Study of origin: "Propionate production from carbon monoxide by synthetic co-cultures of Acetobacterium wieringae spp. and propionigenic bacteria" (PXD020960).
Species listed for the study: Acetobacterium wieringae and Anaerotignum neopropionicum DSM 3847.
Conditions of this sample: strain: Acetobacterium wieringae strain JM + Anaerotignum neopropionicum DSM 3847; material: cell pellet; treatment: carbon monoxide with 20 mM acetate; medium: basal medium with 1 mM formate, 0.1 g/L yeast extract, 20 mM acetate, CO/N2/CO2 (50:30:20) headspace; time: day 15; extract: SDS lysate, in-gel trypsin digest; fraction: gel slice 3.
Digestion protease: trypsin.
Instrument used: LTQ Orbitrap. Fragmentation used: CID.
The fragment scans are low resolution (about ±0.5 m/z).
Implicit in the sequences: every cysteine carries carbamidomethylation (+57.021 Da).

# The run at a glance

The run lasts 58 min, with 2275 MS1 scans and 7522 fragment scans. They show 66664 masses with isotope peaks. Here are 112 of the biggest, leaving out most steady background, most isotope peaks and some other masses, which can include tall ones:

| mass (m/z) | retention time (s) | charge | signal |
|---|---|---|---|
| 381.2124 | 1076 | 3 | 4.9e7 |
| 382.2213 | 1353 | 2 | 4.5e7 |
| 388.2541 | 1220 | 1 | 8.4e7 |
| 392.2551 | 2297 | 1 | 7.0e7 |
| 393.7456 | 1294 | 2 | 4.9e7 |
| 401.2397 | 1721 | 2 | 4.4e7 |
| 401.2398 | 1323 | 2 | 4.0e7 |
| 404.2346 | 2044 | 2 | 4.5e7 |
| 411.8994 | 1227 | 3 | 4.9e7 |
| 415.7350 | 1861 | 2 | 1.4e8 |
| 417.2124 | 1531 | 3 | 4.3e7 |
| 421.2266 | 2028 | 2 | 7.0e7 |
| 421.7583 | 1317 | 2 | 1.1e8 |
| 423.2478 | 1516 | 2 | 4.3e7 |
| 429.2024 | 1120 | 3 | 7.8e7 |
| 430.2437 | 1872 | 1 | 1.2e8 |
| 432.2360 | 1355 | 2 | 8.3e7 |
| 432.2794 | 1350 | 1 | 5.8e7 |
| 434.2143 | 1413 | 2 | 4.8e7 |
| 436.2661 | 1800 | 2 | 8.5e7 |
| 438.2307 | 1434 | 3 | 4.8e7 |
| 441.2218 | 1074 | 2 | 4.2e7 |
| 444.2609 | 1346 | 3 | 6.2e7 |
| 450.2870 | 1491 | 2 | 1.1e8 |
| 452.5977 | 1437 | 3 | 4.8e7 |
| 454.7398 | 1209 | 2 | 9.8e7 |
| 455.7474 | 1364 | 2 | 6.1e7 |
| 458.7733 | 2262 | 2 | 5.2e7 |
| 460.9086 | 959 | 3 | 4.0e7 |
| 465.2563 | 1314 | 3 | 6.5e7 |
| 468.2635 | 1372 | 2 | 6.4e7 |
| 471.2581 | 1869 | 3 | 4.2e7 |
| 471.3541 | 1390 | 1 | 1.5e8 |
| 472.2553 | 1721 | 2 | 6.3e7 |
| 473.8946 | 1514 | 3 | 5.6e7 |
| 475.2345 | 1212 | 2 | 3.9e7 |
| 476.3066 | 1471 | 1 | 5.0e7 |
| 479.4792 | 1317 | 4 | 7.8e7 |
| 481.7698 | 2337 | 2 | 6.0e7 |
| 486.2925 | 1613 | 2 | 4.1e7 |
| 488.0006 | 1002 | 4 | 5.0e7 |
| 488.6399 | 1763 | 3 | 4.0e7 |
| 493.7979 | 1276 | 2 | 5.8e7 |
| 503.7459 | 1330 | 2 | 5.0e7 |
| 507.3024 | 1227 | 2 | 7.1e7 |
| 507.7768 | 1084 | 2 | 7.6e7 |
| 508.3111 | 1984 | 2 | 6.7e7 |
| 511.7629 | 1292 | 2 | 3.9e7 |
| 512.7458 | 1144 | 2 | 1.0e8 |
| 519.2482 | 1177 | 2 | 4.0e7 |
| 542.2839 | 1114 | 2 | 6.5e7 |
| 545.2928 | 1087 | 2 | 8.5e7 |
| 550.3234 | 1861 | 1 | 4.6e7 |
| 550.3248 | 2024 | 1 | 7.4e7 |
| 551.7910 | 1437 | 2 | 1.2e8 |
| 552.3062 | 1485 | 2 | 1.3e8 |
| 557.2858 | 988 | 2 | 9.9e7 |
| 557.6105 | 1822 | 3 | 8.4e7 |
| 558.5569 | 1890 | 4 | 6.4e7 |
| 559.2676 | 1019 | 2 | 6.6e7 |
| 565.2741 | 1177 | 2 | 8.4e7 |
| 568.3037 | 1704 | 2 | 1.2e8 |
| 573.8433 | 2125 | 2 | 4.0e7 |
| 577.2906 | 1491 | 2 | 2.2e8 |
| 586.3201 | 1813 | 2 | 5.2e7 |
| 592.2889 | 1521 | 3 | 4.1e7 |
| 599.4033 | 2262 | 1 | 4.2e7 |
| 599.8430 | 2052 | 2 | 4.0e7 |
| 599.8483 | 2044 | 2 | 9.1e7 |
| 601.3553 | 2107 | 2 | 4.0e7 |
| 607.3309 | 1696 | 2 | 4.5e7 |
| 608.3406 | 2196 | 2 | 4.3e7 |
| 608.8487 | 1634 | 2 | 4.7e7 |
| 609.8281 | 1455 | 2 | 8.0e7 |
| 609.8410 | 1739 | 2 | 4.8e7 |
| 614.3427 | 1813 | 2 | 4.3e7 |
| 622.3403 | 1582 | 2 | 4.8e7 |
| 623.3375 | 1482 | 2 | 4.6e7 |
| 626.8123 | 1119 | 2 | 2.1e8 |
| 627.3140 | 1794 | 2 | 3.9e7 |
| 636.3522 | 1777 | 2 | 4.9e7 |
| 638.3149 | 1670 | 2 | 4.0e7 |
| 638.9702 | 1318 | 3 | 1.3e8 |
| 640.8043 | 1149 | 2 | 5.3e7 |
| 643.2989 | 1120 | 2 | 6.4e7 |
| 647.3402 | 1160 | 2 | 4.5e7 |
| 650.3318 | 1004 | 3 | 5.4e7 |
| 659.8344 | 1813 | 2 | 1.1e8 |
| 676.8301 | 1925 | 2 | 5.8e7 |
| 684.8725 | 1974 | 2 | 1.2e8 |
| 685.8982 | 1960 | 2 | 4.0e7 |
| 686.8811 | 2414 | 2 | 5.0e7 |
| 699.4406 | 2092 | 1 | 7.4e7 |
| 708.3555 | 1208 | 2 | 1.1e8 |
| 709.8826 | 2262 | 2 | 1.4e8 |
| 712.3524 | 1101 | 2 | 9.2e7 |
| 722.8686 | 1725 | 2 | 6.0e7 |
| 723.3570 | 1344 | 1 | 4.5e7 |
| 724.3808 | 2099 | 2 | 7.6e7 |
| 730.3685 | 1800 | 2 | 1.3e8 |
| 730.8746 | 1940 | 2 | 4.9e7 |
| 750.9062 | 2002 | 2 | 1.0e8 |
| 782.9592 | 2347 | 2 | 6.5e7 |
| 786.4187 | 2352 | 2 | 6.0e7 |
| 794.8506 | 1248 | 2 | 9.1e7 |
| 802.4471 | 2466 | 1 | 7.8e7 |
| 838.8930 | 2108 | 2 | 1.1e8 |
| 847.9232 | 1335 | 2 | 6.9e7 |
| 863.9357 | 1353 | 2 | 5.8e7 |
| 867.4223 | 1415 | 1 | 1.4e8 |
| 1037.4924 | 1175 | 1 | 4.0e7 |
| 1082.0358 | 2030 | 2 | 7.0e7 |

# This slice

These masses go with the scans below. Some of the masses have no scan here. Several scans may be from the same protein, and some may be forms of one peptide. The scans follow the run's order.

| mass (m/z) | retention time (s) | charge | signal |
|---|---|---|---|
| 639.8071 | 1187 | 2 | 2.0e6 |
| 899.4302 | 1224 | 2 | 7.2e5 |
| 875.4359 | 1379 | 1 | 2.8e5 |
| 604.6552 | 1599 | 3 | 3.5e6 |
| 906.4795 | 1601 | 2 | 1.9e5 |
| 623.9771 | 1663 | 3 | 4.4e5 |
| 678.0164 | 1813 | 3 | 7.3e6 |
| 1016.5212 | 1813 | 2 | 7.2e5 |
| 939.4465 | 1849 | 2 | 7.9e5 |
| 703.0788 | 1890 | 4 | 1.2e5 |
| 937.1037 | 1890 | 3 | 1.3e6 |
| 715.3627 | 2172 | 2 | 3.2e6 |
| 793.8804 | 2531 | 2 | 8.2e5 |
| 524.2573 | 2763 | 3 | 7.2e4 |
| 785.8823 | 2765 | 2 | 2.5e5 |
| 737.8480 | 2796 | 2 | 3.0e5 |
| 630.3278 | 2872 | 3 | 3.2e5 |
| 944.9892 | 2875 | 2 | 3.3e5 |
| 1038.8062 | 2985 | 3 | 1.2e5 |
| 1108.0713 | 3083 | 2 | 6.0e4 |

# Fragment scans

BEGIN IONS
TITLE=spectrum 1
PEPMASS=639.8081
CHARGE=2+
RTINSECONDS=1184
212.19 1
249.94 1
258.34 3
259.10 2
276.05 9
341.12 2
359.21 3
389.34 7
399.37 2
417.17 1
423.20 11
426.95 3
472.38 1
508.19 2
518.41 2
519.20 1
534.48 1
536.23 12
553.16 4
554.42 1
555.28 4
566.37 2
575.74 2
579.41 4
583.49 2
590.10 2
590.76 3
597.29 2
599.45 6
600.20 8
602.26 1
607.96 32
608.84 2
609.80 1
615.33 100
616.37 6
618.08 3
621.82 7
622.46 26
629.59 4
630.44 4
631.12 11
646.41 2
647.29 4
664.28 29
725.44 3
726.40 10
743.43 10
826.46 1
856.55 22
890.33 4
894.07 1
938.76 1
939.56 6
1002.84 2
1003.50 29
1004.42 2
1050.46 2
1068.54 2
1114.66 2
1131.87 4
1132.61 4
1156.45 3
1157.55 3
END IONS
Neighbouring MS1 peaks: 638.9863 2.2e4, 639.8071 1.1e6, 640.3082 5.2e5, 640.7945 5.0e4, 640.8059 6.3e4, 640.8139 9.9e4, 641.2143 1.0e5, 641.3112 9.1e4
Marked peaks:
m/z 276.05: b2 or y2
m/z 389.34: y3
m/z 423.20: b3
m/z 508.19: a4
m/z 536.23: b4
m/z 566.37: y9^2
m/z 597.29: y5-18
m/z 615.33: y5
m/z 616.37: y5 isotope
m/z 631.12: p-18^2
m/z 646.41: b5-18
m/z 647.29: b5-17
m/z 664.28: b5
m/z 725.44: y6-18
m/z 726.40: y6-17
m/z 743.43: y6
m/z 856.55: y7
m/z 890.33: b7
m/z 1003.50: y8 or b8
m/z 1132.61: b9
Leading candidate: M(ox)QM(ox)LQPELEK (99%)
Protein: Membrane protein insertase YidC (yidC, A0A136WHY7, Anaerotignum neopropionicum)

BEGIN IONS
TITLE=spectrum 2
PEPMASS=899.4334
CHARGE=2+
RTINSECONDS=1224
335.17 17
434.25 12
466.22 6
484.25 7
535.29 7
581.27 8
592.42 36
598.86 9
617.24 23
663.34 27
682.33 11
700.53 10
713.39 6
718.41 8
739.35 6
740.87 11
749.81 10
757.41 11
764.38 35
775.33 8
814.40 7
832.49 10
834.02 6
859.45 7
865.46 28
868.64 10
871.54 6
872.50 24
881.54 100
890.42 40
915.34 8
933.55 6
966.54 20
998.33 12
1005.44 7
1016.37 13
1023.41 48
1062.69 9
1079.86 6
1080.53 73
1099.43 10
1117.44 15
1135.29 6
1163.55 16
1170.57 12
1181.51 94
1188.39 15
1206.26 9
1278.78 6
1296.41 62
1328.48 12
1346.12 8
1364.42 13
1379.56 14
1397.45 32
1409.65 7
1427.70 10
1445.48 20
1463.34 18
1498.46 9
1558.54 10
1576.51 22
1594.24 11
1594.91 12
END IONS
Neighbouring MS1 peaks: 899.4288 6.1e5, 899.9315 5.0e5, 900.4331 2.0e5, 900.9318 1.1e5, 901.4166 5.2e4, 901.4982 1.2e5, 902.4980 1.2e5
Marked peaks:
m/z 335.17: y3
m/z 434.25: y4
m/z 484.25: b5-18
m/z 535.29: y5
m/z 592.42: y6
m/z 617.24: b6
m/z 663.34: y7
m/z 718.41: b7
m/z 749.81: y16^2
m/z 757.41: b8-18
m/z 764.38: y8
m/z 775.33: b8
m/z 832.49: b9
m/z 834.02: y18-18^2
m/z 865.46: y9
m/z 890.42: p-18^2
m/z 915.34: b10-18
m/z 933.55: b10
m/z 966.54: y10
m/z 1005.44: y11-18
m/z 1016.37: b11-18
m/z 1023.41: y11
m/z 1080.53: y12
m/z 1117.44: b12-18
m/z 1135.29: b12
m/z 1163.55: y13-18
m/z 1181.51: y13
m/z 1188.39: b13-18
m/z 1296.41: y14
m/z 1364.42: b15
m/z 1379.56: y15-18
m/z 1397.45: y15
m/z 1498.46: y16
m/z 1594.91: b17
Leading candidate: LGETTDTGGTTTAGTVMGK (99%)
Protein: BppU N-terminal domain-containing protein (CLNEO_07340, A0A136WG25, Anaerotignum neopropionicum)

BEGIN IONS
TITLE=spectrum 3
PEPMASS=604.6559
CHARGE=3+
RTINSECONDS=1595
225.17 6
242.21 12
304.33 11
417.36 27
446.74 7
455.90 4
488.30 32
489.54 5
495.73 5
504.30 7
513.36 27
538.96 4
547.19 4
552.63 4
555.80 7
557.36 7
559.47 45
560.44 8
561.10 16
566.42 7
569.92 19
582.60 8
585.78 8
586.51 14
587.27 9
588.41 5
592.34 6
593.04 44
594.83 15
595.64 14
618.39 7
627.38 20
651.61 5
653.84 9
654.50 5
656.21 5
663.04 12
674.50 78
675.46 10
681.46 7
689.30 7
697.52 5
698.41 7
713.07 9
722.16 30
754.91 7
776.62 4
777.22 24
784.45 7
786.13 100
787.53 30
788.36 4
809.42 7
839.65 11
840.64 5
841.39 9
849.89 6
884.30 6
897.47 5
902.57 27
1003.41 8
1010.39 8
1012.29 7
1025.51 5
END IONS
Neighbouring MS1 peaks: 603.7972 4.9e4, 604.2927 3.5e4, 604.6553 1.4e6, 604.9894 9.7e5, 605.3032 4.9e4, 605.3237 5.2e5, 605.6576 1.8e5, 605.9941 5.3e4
Marked peaks:
m/z 242.21: b2
m/z 304.33: y2
m/z 417.36: y3
m/z 455.90: b8^2
m/z 488.30: y4
m/z 513.36: b9^2
m/z 559.47: y5
m/z 560.44: y5 isotope
m/z 561.10: b10-18^2 or y15-18^3
m/z 569.92: b10^2
m/z 627.38: b11^2
m/z 653.84: b12-18^2
m/z 663.04: b12^2
m/z 674.50: y6
m/z 675.46: y6 isotope
m/z 681.46: b6
m/z 698.41: b13^2
m/z 713.07: y13-18^2
m/z 722.16: y13^2
m/z 754.91: b14^2
m/z 777.22: y14-18^2
m/z 786.13: y14^2
m/z 787.53: y7
m/z 788.36: y7 isotope
m/z 902.57: y8
Leading candidate: LQKPVDQTDLDAAIER (99%)
Protein: Stage 0 sporulation protein A homolog (FXB42_02495, A0A5D0WWG9, Acetobacterium wieringae)

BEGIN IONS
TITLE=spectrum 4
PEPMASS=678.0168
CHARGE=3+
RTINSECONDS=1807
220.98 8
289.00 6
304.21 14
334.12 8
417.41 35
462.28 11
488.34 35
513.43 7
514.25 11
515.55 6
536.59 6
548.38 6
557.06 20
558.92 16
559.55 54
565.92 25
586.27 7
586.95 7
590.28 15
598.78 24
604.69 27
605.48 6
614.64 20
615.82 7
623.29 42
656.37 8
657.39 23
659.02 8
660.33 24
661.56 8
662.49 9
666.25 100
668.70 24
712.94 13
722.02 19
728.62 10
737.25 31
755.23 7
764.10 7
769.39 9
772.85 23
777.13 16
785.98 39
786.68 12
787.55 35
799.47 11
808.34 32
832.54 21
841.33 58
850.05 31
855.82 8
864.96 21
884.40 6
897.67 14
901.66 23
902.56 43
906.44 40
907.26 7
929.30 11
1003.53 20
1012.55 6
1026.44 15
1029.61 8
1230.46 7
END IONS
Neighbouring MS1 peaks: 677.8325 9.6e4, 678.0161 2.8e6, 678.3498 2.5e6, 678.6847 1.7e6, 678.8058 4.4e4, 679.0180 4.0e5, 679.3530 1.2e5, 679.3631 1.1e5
Compared with scan 3, this peptide measures about 220.08 Da heavier. Shared peaks include scan 3's y2, y3, y4, y5, y7, y8, y13^2 and y14^2. Shifted by that mass, divided by the ion's charge: scan 3's b2 to 462.28 (b4 here), b6 to 901.66 (b8 here), b8^2 to 565.92 (b10^2 here), b9^2 to 623.29 (b11^2 here), b11^2 to 737.25 (b13^2 here).
Marked peaks:
m/z 220.98: b2
m/z 304.21: y2
m/z 334.12: b3
m/z 417.41: y3
m/z 462.28: b4
m/z 488.34: y4
m/z 515.55: b9^2
m/z 557.06: b10-18^2
m/z 559.55: y5
m/z 565.92: b10^2
m/z 590.28: b5
m/z 614.64: b11-18^2
m/z 623.29: b11^2
m/z 656.37: y6-18
m/z 657.39: y6-17
m/z 712.94: y13-18^2
m/z 722.02: y13^2
m/z 728.62: b13-18^2
m/z 737.25: b13^2
m/z 764.10: b14-18^2
m/z 769.39: b7-17 or y7-18
m/z 772.85: b14^2
m/z 777.13: y14-18^2
m/z 785.98: y14^2
m/z 787.55: y7
m/z 799.47: b15-18^2
m/z 808.34: b15^2
m/z 850.05: y15^2
m/z 864.96: b16^2
m/z 897.67: y16-18^2
m/z 901.66: b8
m/z 902.56: y8
m/z 906.44: y16^2
m/z 1003.53: y9
m/z 1012.55: b9-17
m/z 1029.61: b9
Leading candidate: GYLQKPVDQTDLDAAIER (99%)
Protein: Stage 0 sporulation protein A homolog (FXB42_02495, A0A5D0WWG9, Acetobacterium wieringae)

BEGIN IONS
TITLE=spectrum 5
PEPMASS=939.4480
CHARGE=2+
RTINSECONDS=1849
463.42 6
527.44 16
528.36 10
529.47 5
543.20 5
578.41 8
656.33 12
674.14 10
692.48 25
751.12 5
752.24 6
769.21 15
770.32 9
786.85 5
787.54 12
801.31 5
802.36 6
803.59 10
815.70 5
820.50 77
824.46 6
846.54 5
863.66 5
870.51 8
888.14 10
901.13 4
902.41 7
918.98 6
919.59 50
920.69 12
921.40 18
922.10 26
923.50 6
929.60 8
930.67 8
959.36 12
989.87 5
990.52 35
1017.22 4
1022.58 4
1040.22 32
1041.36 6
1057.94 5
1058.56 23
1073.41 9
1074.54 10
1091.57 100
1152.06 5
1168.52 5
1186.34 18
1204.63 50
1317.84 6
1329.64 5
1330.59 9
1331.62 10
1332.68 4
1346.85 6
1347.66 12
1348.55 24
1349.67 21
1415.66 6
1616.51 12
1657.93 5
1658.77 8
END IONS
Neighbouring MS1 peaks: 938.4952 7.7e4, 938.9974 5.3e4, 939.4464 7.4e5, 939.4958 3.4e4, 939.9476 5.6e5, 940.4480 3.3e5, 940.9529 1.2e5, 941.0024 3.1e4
Marked peaks:
m/z 463.42: y4
m/z 543.20: b5-18
m/z 578.41: y5
m/z 656.33: b6-18
m/z 674.14: b6 or y6-18
m/z 692.48: y6
m/z 787.54: b7
m/z 802.36: y7-18
m/z 820.50: y7
m/z 824.46: y15^2
m/z 870.51: b8-18
m/z 902.41: y8-17
m/z 919.59: y8
m/z 920.69: y8 isotope
m/z 930.67: p-18^2
m/z 959.36: b9
m/z 990.52: y9
m/z 1058.56: b10
m/z 1073.41: y10-18
m/z 1074.54: y10-17
m/z 1091.57: y10
m/z 1168.52: b11-18
m/z 1204.63: y11
m/z 1317.84: y12
Leading candidate: TETNDIITAVQNDSNSR (99%)
Protein: BppU N-terminal domain-containing protein (CLNEO_07340, A0A136WG25, Anaerotignum neopropionicum)

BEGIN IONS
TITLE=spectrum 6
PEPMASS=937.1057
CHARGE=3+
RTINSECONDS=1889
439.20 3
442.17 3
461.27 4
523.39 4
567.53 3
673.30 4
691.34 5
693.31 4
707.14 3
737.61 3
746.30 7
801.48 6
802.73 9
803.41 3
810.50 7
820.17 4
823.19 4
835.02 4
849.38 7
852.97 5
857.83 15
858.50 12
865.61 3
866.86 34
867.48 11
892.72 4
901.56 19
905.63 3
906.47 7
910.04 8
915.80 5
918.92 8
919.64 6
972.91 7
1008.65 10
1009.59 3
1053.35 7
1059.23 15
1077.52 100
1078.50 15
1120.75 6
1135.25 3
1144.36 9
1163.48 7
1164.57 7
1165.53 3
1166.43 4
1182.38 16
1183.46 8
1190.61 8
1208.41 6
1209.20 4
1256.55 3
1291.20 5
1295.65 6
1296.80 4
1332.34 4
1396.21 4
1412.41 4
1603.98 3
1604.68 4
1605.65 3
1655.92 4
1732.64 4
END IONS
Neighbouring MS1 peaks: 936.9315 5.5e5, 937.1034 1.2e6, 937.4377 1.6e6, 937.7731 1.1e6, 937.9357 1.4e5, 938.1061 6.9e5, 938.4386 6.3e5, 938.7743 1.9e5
Marked peaks:
m/z 442.17: b4
m/z 523.39: y4
m/z 693.31: y6
m/z 810.50: b14^2
m/z 857.83: b15-18^2
m/z 865.61: y8
m/z 866.86: b15^2
m/z 901.56: y16^2
m/z 915.80: b16^2
m/z 1008.65: b9
m/z 1009.59: b9 isotope
m/z 1059.23: b19^2
m/z 1077.52: y10
m/z 1078.50: y10 isotope
m/z 1120.75: y20^2
m/z 1144.36: b21^2
m/z 1190.61: y11
m/z 1256.55: b11
m/z 1332.34: b24^2
Leading candidate: AQEIKPDLITM(ox)DM(ox)TLPDGDGIECSK (99%)
Protein: Stage 0 sporulation protein A homolog (FXB42_02495, A0A5D0WWG9, Acetobacterium wieringae)

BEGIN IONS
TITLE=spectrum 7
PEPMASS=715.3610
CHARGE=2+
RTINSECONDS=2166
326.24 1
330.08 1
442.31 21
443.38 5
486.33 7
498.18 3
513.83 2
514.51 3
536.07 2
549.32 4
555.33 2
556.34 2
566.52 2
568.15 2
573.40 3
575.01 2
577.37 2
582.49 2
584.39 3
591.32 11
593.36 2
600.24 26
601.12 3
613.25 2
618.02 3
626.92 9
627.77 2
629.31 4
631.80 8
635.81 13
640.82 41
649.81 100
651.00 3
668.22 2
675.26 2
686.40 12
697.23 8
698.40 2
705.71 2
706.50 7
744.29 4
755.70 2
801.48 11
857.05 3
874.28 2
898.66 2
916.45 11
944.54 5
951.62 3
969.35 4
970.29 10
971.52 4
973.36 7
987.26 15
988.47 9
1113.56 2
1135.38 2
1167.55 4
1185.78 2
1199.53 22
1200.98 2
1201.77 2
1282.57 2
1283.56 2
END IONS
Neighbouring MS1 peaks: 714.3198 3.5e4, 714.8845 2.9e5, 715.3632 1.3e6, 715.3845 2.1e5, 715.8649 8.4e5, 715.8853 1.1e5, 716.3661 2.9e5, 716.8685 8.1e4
Marked peaks:
m/z 486.33: b4
m/z 555.33: b5-18
m/z 573.40: b5
m/z 591.32: b11-18^2
m/z 600.24: b11^2
m/z 629.31: y6
m/z 640.82: b12-18^2
m/z 649.81: b12^2
m/z 686.40: b6
m/z 706.50: p-18^2
m/z 744.29: y7
m/z 801.48: b7
m/z 916.45: b8
m/z 944.54: y9
m/z 973.36: b9
m/z 1199.53: b11
Leading candidate: RSELSLDDGPEVL (99%)
Protein: Cell division protein SepF (sepF, A0A1F2PH89, Acetobacterium wieringae)

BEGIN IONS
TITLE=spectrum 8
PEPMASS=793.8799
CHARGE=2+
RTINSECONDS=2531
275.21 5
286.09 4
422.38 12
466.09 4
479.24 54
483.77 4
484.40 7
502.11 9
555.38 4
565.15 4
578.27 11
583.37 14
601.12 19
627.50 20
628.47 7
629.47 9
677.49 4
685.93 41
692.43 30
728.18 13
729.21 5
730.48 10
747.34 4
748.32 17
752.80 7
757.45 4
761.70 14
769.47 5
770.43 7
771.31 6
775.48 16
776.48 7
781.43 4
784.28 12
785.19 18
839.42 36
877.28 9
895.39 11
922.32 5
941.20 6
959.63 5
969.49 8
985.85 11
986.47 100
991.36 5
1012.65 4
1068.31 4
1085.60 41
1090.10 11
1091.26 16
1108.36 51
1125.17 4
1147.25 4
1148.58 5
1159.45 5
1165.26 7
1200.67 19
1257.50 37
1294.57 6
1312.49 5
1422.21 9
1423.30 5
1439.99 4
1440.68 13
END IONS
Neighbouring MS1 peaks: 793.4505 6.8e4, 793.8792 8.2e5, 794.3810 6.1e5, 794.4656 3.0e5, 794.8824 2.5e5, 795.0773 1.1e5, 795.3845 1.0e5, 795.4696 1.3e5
Marked peaks:
m/z 275.21: y2
m/z 422.38: y3
m/z 479.24: y4
m/z 484.40: b5-18
m/z 502.11: b5
m/z 578.27: y5
m/z 583.37: b6-18
m/z 601.12: b6 or y10^2
m/z 629.47: y11^2
m/z 685.93: y12^2
m/z 692.43: y6
m/z 730.48: b7-18
m/z 748.32: b7
m/z 785.19: p-18^2
m/z 839.42: y7
m/z 877.28: b8-18
m/z 895.39: b8
m/z 969.49: y8-17
m/z 986.47: y8
m/z 991.36: b9-18
m/z 1085.60: y9
m/z 1108.36: b10
m/z 1148.58: b11-17
m/z 1200.67: y10
m/z 1257.50: y11
m/z 1294.57: b12-18
m/z 1312.49: b12
m/z 1440.68: b13
Leading candidate: TDLGDVFM(ox)NVGFQK (99%)
Protein: Stage 0 sporulation protein A homolog (FXB42_02495, A0A5D0WWG9, Acetobacterium wieringae)

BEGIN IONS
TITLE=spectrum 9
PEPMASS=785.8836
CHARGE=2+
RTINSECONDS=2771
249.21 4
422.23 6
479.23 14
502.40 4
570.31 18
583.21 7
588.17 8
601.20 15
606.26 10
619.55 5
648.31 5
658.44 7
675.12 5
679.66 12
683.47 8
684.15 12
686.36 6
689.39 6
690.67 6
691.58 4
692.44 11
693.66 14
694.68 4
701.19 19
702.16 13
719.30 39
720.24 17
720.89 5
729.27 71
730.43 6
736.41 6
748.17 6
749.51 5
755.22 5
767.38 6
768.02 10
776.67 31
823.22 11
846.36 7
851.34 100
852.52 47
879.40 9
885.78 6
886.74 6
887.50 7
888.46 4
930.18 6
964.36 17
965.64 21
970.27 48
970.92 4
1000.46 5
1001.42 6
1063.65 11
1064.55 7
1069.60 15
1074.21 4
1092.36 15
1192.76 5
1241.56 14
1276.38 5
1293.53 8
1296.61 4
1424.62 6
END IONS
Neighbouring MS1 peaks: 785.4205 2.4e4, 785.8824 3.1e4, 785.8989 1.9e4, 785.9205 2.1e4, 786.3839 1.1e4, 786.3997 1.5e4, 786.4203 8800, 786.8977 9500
Against scan 8, this peptide measures about 15.99 Da lighter. Recurring here: scan 8's b7, y3, y4 and y6. Shifted by that mass: that scan's b8 to 879.40, b10 to 1092.36, b12 to 1296.61, b13 to 1424.62, y7 to 823.22.
Marked peaks:
m/z 422.23: y3
m/z 479.23: y4
m/z 583.21: b6-18
m/z 601.20: b6
m/z 692.44: y6
m/z 748.17: b7
m/z 776.67: p-18^2
m/z 823.22: y7
m/z 851.34: a8
m/z 879.40: b8
m/z 970.27: y8
m/z 1069.60: y9
m/z 1092.36: b10
m/z 1241.56: y11
m/z 1296.61: b12
m/z 1424.62: b13
Leading candidate: TDLGDVFMNVGFQK (99%)
Protein: Stage 0 sporulation protein A homolog (FXB42_02495, A0A5D0WWG9, Acetobacterium wieringae)

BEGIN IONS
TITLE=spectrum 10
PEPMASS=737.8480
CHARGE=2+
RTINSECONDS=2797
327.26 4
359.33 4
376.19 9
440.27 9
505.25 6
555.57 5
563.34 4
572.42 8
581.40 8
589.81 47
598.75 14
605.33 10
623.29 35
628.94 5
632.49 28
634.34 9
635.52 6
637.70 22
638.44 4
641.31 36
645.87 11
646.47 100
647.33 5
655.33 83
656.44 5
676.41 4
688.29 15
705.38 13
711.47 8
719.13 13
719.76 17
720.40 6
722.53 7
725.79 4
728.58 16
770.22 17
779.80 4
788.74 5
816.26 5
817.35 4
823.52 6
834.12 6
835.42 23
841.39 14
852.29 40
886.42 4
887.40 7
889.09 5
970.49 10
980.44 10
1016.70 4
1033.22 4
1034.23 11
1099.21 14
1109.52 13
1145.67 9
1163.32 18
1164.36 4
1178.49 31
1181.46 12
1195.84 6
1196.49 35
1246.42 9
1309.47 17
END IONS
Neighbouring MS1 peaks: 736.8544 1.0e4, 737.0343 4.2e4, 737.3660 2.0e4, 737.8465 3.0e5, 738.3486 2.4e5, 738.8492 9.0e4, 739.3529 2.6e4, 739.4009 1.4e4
Marked peaks:
m/z 376.19: b3
m/z 505.25: b4
m/z 598.75: b10^2
m/z 605.33: y5-18
m/z 623.29: y5
m/z 634.34: b5
m/z 655.33: b11^2
m/z 688.29: b6-17
m/z 705.38: b6
m/z 728.58: p-18^2
m/z 770.22: y6
m/z 823.52: y7-18
m/z 835.42: b7-17
m/z 841.39: y7
m/z 852.29: b7
m/z 970.49: y8
m/z 980.44: b8
m/z 1109.52: b9
m/z 1178.49: b10-18
m/z 1196.49: b10
m/z 1246.42: y10
m/z 1309.47: b11
Leading candidate: NNFEEAFKESIF (99%)
Protein: Stage 0 sporulation protein A homolog (FXB42_02495, A0A5D0WWG9, Acetobacterium wieringae)

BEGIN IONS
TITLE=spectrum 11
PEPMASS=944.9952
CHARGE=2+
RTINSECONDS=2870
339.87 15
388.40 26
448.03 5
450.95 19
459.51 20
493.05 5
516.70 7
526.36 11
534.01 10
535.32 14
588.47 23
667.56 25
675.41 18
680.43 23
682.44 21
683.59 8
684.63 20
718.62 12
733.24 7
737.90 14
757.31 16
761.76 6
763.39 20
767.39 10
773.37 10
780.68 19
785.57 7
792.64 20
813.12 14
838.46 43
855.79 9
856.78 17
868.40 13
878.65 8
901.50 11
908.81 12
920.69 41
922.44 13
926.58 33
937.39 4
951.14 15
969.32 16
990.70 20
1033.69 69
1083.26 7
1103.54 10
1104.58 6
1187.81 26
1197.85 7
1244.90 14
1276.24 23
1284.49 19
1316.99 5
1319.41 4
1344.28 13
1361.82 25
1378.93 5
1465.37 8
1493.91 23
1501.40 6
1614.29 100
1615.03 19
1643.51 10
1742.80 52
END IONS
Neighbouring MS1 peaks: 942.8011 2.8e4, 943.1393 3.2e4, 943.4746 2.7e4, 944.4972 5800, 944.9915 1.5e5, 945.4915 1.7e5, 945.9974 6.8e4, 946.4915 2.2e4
Marked peaks:
m/z 388.40: y3
m/z 459.51: y4
m/z 588.47: y5
m/z 675.41: y6
m/z 684.63: b7
m/z 737.90: y14^2
m/z 767.39: b8-18
m/z 785.57: b8
m/z 838.46: b9-18
m/z 856.78: b9
m/z 920.69: y8
m/z 1033.69: y9
m/z 1187.81: y11-18
m/z 1197.85: b12-17
m/z 1361.82: y13
m/z 1615.03: b16
m/z 1742.80: b17
Leading candidate: DGIEIVGTALNMSEAIQK (99%)
Protein: Stage 0 sporulation protein A homolog (FXB42_02495, A0A5D0WWG9, Acetobacterium wieringae)

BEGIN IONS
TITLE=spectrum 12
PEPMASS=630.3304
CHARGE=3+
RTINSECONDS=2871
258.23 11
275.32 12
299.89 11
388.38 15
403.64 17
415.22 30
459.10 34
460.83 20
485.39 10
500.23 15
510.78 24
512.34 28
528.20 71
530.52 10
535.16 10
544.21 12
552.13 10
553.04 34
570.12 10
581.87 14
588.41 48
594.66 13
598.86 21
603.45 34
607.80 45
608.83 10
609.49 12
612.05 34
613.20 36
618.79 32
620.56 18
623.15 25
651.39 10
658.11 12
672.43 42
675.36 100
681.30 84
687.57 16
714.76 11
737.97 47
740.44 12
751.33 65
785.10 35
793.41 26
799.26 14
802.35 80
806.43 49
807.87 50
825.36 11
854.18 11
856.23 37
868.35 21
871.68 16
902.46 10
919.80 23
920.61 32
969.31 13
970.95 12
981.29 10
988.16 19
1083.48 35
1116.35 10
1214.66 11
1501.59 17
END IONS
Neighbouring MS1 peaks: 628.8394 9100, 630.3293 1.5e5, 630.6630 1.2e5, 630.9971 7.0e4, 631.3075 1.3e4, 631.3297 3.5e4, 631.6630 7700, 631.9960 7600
The same neutral mass as scan 11, in a different charge state and at about the same time. The peaks in common include scan 11's y3, y4, y5, y6, y8 and y14^2.
Marked peaks:
m/z 258.23: a3 or y2-17
m/z 275.32: y2
m/z 388.38: y3
m/z 403.64: y7^2
m/z 415.22: b4
m/z 459.10: y4
m/z 460.83: y8^2
m/z 485.39: b10^2
m/z 500.23: a5
m/z 528.20: b5
m/z 553.04: y10^2
m/z 588.41: y5
m/z 598.86: b12-18^2
m/z 603.45: y11^2
m/z 607.80: b12^2
m/z 651.39: b13^2
m/z 675.36: y6
m/z 681.30: y13^2
m/z 737.97: y14^2
m/z 751.33: b15^2
m/z 793.41: y15-18^2
m/z 802.35: y15^2
m/z 806.43: y7
m/z 807.87: b16^2
m/z 856.23: b9
m/z 902.46: y8-18
m/z 920.61: y8
m/z 969.31: b10
m/z 1083.48: b11
m/z 1214.66: b12
m/z 1501.59: b15
Leading candidate: DGIEIVGTALNMSEAIQK (99%)
Protein: Stage 0 sporulation protein A homolog (FXB42_02495, A0A5D0WWG9, Acetobacterium wieringae)

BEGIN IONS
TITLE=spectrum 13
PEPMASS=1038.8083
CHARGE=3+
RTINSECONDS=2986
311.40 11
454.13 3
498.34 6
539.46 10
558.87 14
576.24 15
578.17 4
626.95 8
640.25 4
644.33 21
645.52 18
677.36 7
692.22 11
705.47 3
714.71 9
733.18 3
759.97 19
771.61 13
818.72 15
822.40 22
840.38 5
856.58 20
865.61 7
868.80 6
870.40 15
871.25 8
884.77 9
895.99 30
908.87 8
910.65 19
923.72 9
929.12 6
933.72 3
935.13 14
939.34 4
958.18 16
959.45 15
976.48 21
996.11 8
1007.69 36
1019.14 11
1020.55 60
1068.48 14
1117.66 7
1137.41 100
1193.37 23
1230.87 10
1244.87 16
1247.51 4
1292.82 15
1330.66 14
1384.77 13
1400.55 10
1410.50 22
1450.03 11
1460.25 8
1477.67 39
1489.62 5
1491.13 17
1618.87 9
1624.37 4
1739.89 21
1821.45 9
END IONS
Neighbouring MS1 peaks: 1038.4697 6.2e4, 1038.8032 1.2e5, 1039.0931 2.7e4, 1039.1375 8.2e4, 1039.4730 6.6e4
Marked peaks:
m/z 539.46: y4
m/z 822.40: y6-18
m/z 840.38: y6
m/z 1007.69: b19-18^2
m/z 1137.41: b21^2
m/z 1230.87: b22^2
m/z 1292.82: y10
m/z 1330.66: y22^2
m/z 1410.50: b25^2
m/z 1477.67: y12
m/z 1489.62: b14
m/z 1618.87: b15-18
m/z 1739.89: y14
Leading candidate: AVAVLTNPQHDDLDFNAPILEWDEDM(ox)E as its M+1 isotope (80%) / other (20%)
Protein: Cell division protein SepF (sepF, A0A1F2PH89, Acetobacterium wieringae), if the peptide is right

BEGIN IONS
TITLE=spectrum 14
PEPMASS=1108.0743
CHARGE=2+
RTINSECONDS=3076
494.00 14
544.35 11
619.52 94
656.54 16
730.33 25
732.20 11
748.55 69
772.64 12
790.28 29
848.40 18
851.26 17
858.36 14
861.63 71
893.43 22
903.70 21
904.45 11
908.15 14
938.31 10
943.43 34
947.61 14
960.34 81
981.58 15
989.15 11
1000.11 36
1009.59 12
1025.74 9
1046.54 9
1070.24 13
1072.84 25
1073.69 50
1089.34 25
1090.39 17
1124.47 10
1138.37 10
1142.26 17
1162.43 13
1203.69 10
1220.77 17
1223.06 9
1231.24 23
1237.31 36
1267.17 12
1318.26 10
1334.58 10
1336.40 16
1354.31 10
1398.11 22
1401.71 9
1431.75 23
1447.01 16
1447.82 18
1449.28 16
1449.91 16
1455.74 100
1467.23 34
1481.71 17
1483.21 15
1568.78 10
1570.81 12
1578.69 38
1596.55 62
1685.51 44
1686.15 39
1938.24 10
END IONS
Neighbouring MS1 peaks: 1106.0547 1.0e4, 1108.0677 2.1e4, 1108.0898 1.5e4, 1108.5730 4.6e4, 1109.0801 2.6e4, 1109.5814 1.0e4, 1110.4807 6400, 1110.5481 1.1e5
Marked peaks:
m/z 619.52: y5
m/z 748.55: y6
m/z 861.63: y7
m/z 943.43: y17^2
m/z 960.34: y8
m/z 1000.11: y18^2
m/z 1073.69: y9
m/z 1124.47: b11-18
m/z 1449.91: b14-18
m/z 1455.74: y13
m/z 1570.81: y14
m/z 1686.15: y15
Leading candidate: SELSLDDGPEVLVLEPEVFK (99%)
Protein: Cell division protein SepF (sepF, A0A1F2PH89, Acetobacterium wieringae)

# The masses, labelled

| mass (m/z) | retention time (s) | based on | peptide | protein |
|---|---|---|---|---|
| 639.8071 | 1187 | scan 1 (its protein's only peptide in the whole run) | M(ox)QM(ox)LQPELEK | yidC (rests on one peptide) |
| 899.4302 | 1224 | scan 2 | LGETTDTGGTTTAGTVMGK | BppU N-terminal domain-containing protein (A0A136WG25) |
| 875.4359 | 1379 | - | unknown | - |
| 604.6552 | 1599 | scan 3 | LQKPVDQTDLDAAIER | Stage 0 sporulation protein A homolog (A0A5D0WWG9) |
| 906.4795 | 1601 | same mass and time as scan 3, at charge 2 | LQKPVDQTDLDAAIER | Stage 0 sporulation protein A homolog (A0A5D0WWG9) |
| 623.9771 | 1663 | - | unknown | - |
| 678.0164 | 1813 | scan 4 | GYLQKPVDQTDLDAAIER | Stage 0 sporulation protein A homolog (A0A5D0WWG9) |
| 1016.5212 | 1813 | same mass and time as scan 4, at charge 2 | GYLQKPVDQTDLDAAIER | Stage 0 sporulation protein A homolog (A0A5D0WWG9) |
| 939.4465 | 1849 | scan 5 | TETNDIITAVQNDSNSR | BppU N-terminal domain-containing protein (A0A136WG25) |
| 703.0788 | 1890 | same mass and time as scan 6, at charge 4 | AQEIKPDLITM(ox)DM(ox)TLPDGDGIECSK | Stage 0 sporulation protein A homolog (A0A5D0WWG9) |
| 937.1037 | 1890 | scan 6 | AQEIKPDLITM(ox)DM(ox)TLPDGDGIECSK | Stage 0 sporulation protein A homolog (A0A5D0WWG9) |
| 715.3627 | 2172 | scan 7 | RSELSLDDGPEVL | sepF |
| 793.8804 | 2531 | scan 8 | TDLGDVFM(ox)NVGFQK | Stage 0 sporulation protein A homolog (A0A5D0WWG9) |
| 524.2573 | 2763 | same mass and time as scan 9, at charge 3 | TDLGDVFMNVGFQK | Stage 0 sporulation protein A homolog (A0A5D0WWG9) |
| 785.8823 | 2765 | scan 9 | TDLGDVFMNVGFQK | Stage 0 sporulation protein A homolog (A0A5D0WWG9) |
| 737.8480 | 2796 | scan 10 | NNFEEAFKESIF | Stage 0 sporulation protein A homolog (A0A5D0WWG9) |
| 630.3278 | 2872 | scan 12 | DGIEIVGTALNMSEAIQK | Stage 0 sporulation protein A homolog (A0A5D0WWG9) |
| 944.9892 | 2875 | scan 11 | DGIEIVGTALNMSEAIQK | Stage 0 sporulation protein A homolog (A0A5D0WWG9) |
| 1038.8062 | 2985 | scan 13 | AVAVLTNPQHDDLDFNAPILEWDEDM(ox)E as its M+1 isotope (uncertain) | sepF, if the peptide is right |
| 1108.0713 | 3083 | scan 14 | SELSLDDGPEVLVLEPEVFK | sepF |

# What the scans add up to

- Scans 2 and 5: 2 peptides of BppU N-terminal domain-containing protein (CLNEO_07340, A0A136WG25, Anaerotignum neopropionicum). These scans cover residues 14-30 and 204-222 of its 345 residues.
- Scans 3, 4, 6, 8, 9, 10, 11 and 12: 6 peptides of Stage 0 sporulation protein A homolog (FXB42_02495, A0A5D0WWG9, Acetobacterium wieringae). These scans cover residues 26-68, 101-118, 131-142 and 268-281 of its 287 residues.
- Scans 7 and 14: 2 peptides of Cell division protein SepF (sepF, A0A1F2PH89, Acetobacterium wieringae). These scans cover residues 57-77 of its 162 residues. Scan 13 may belong here too.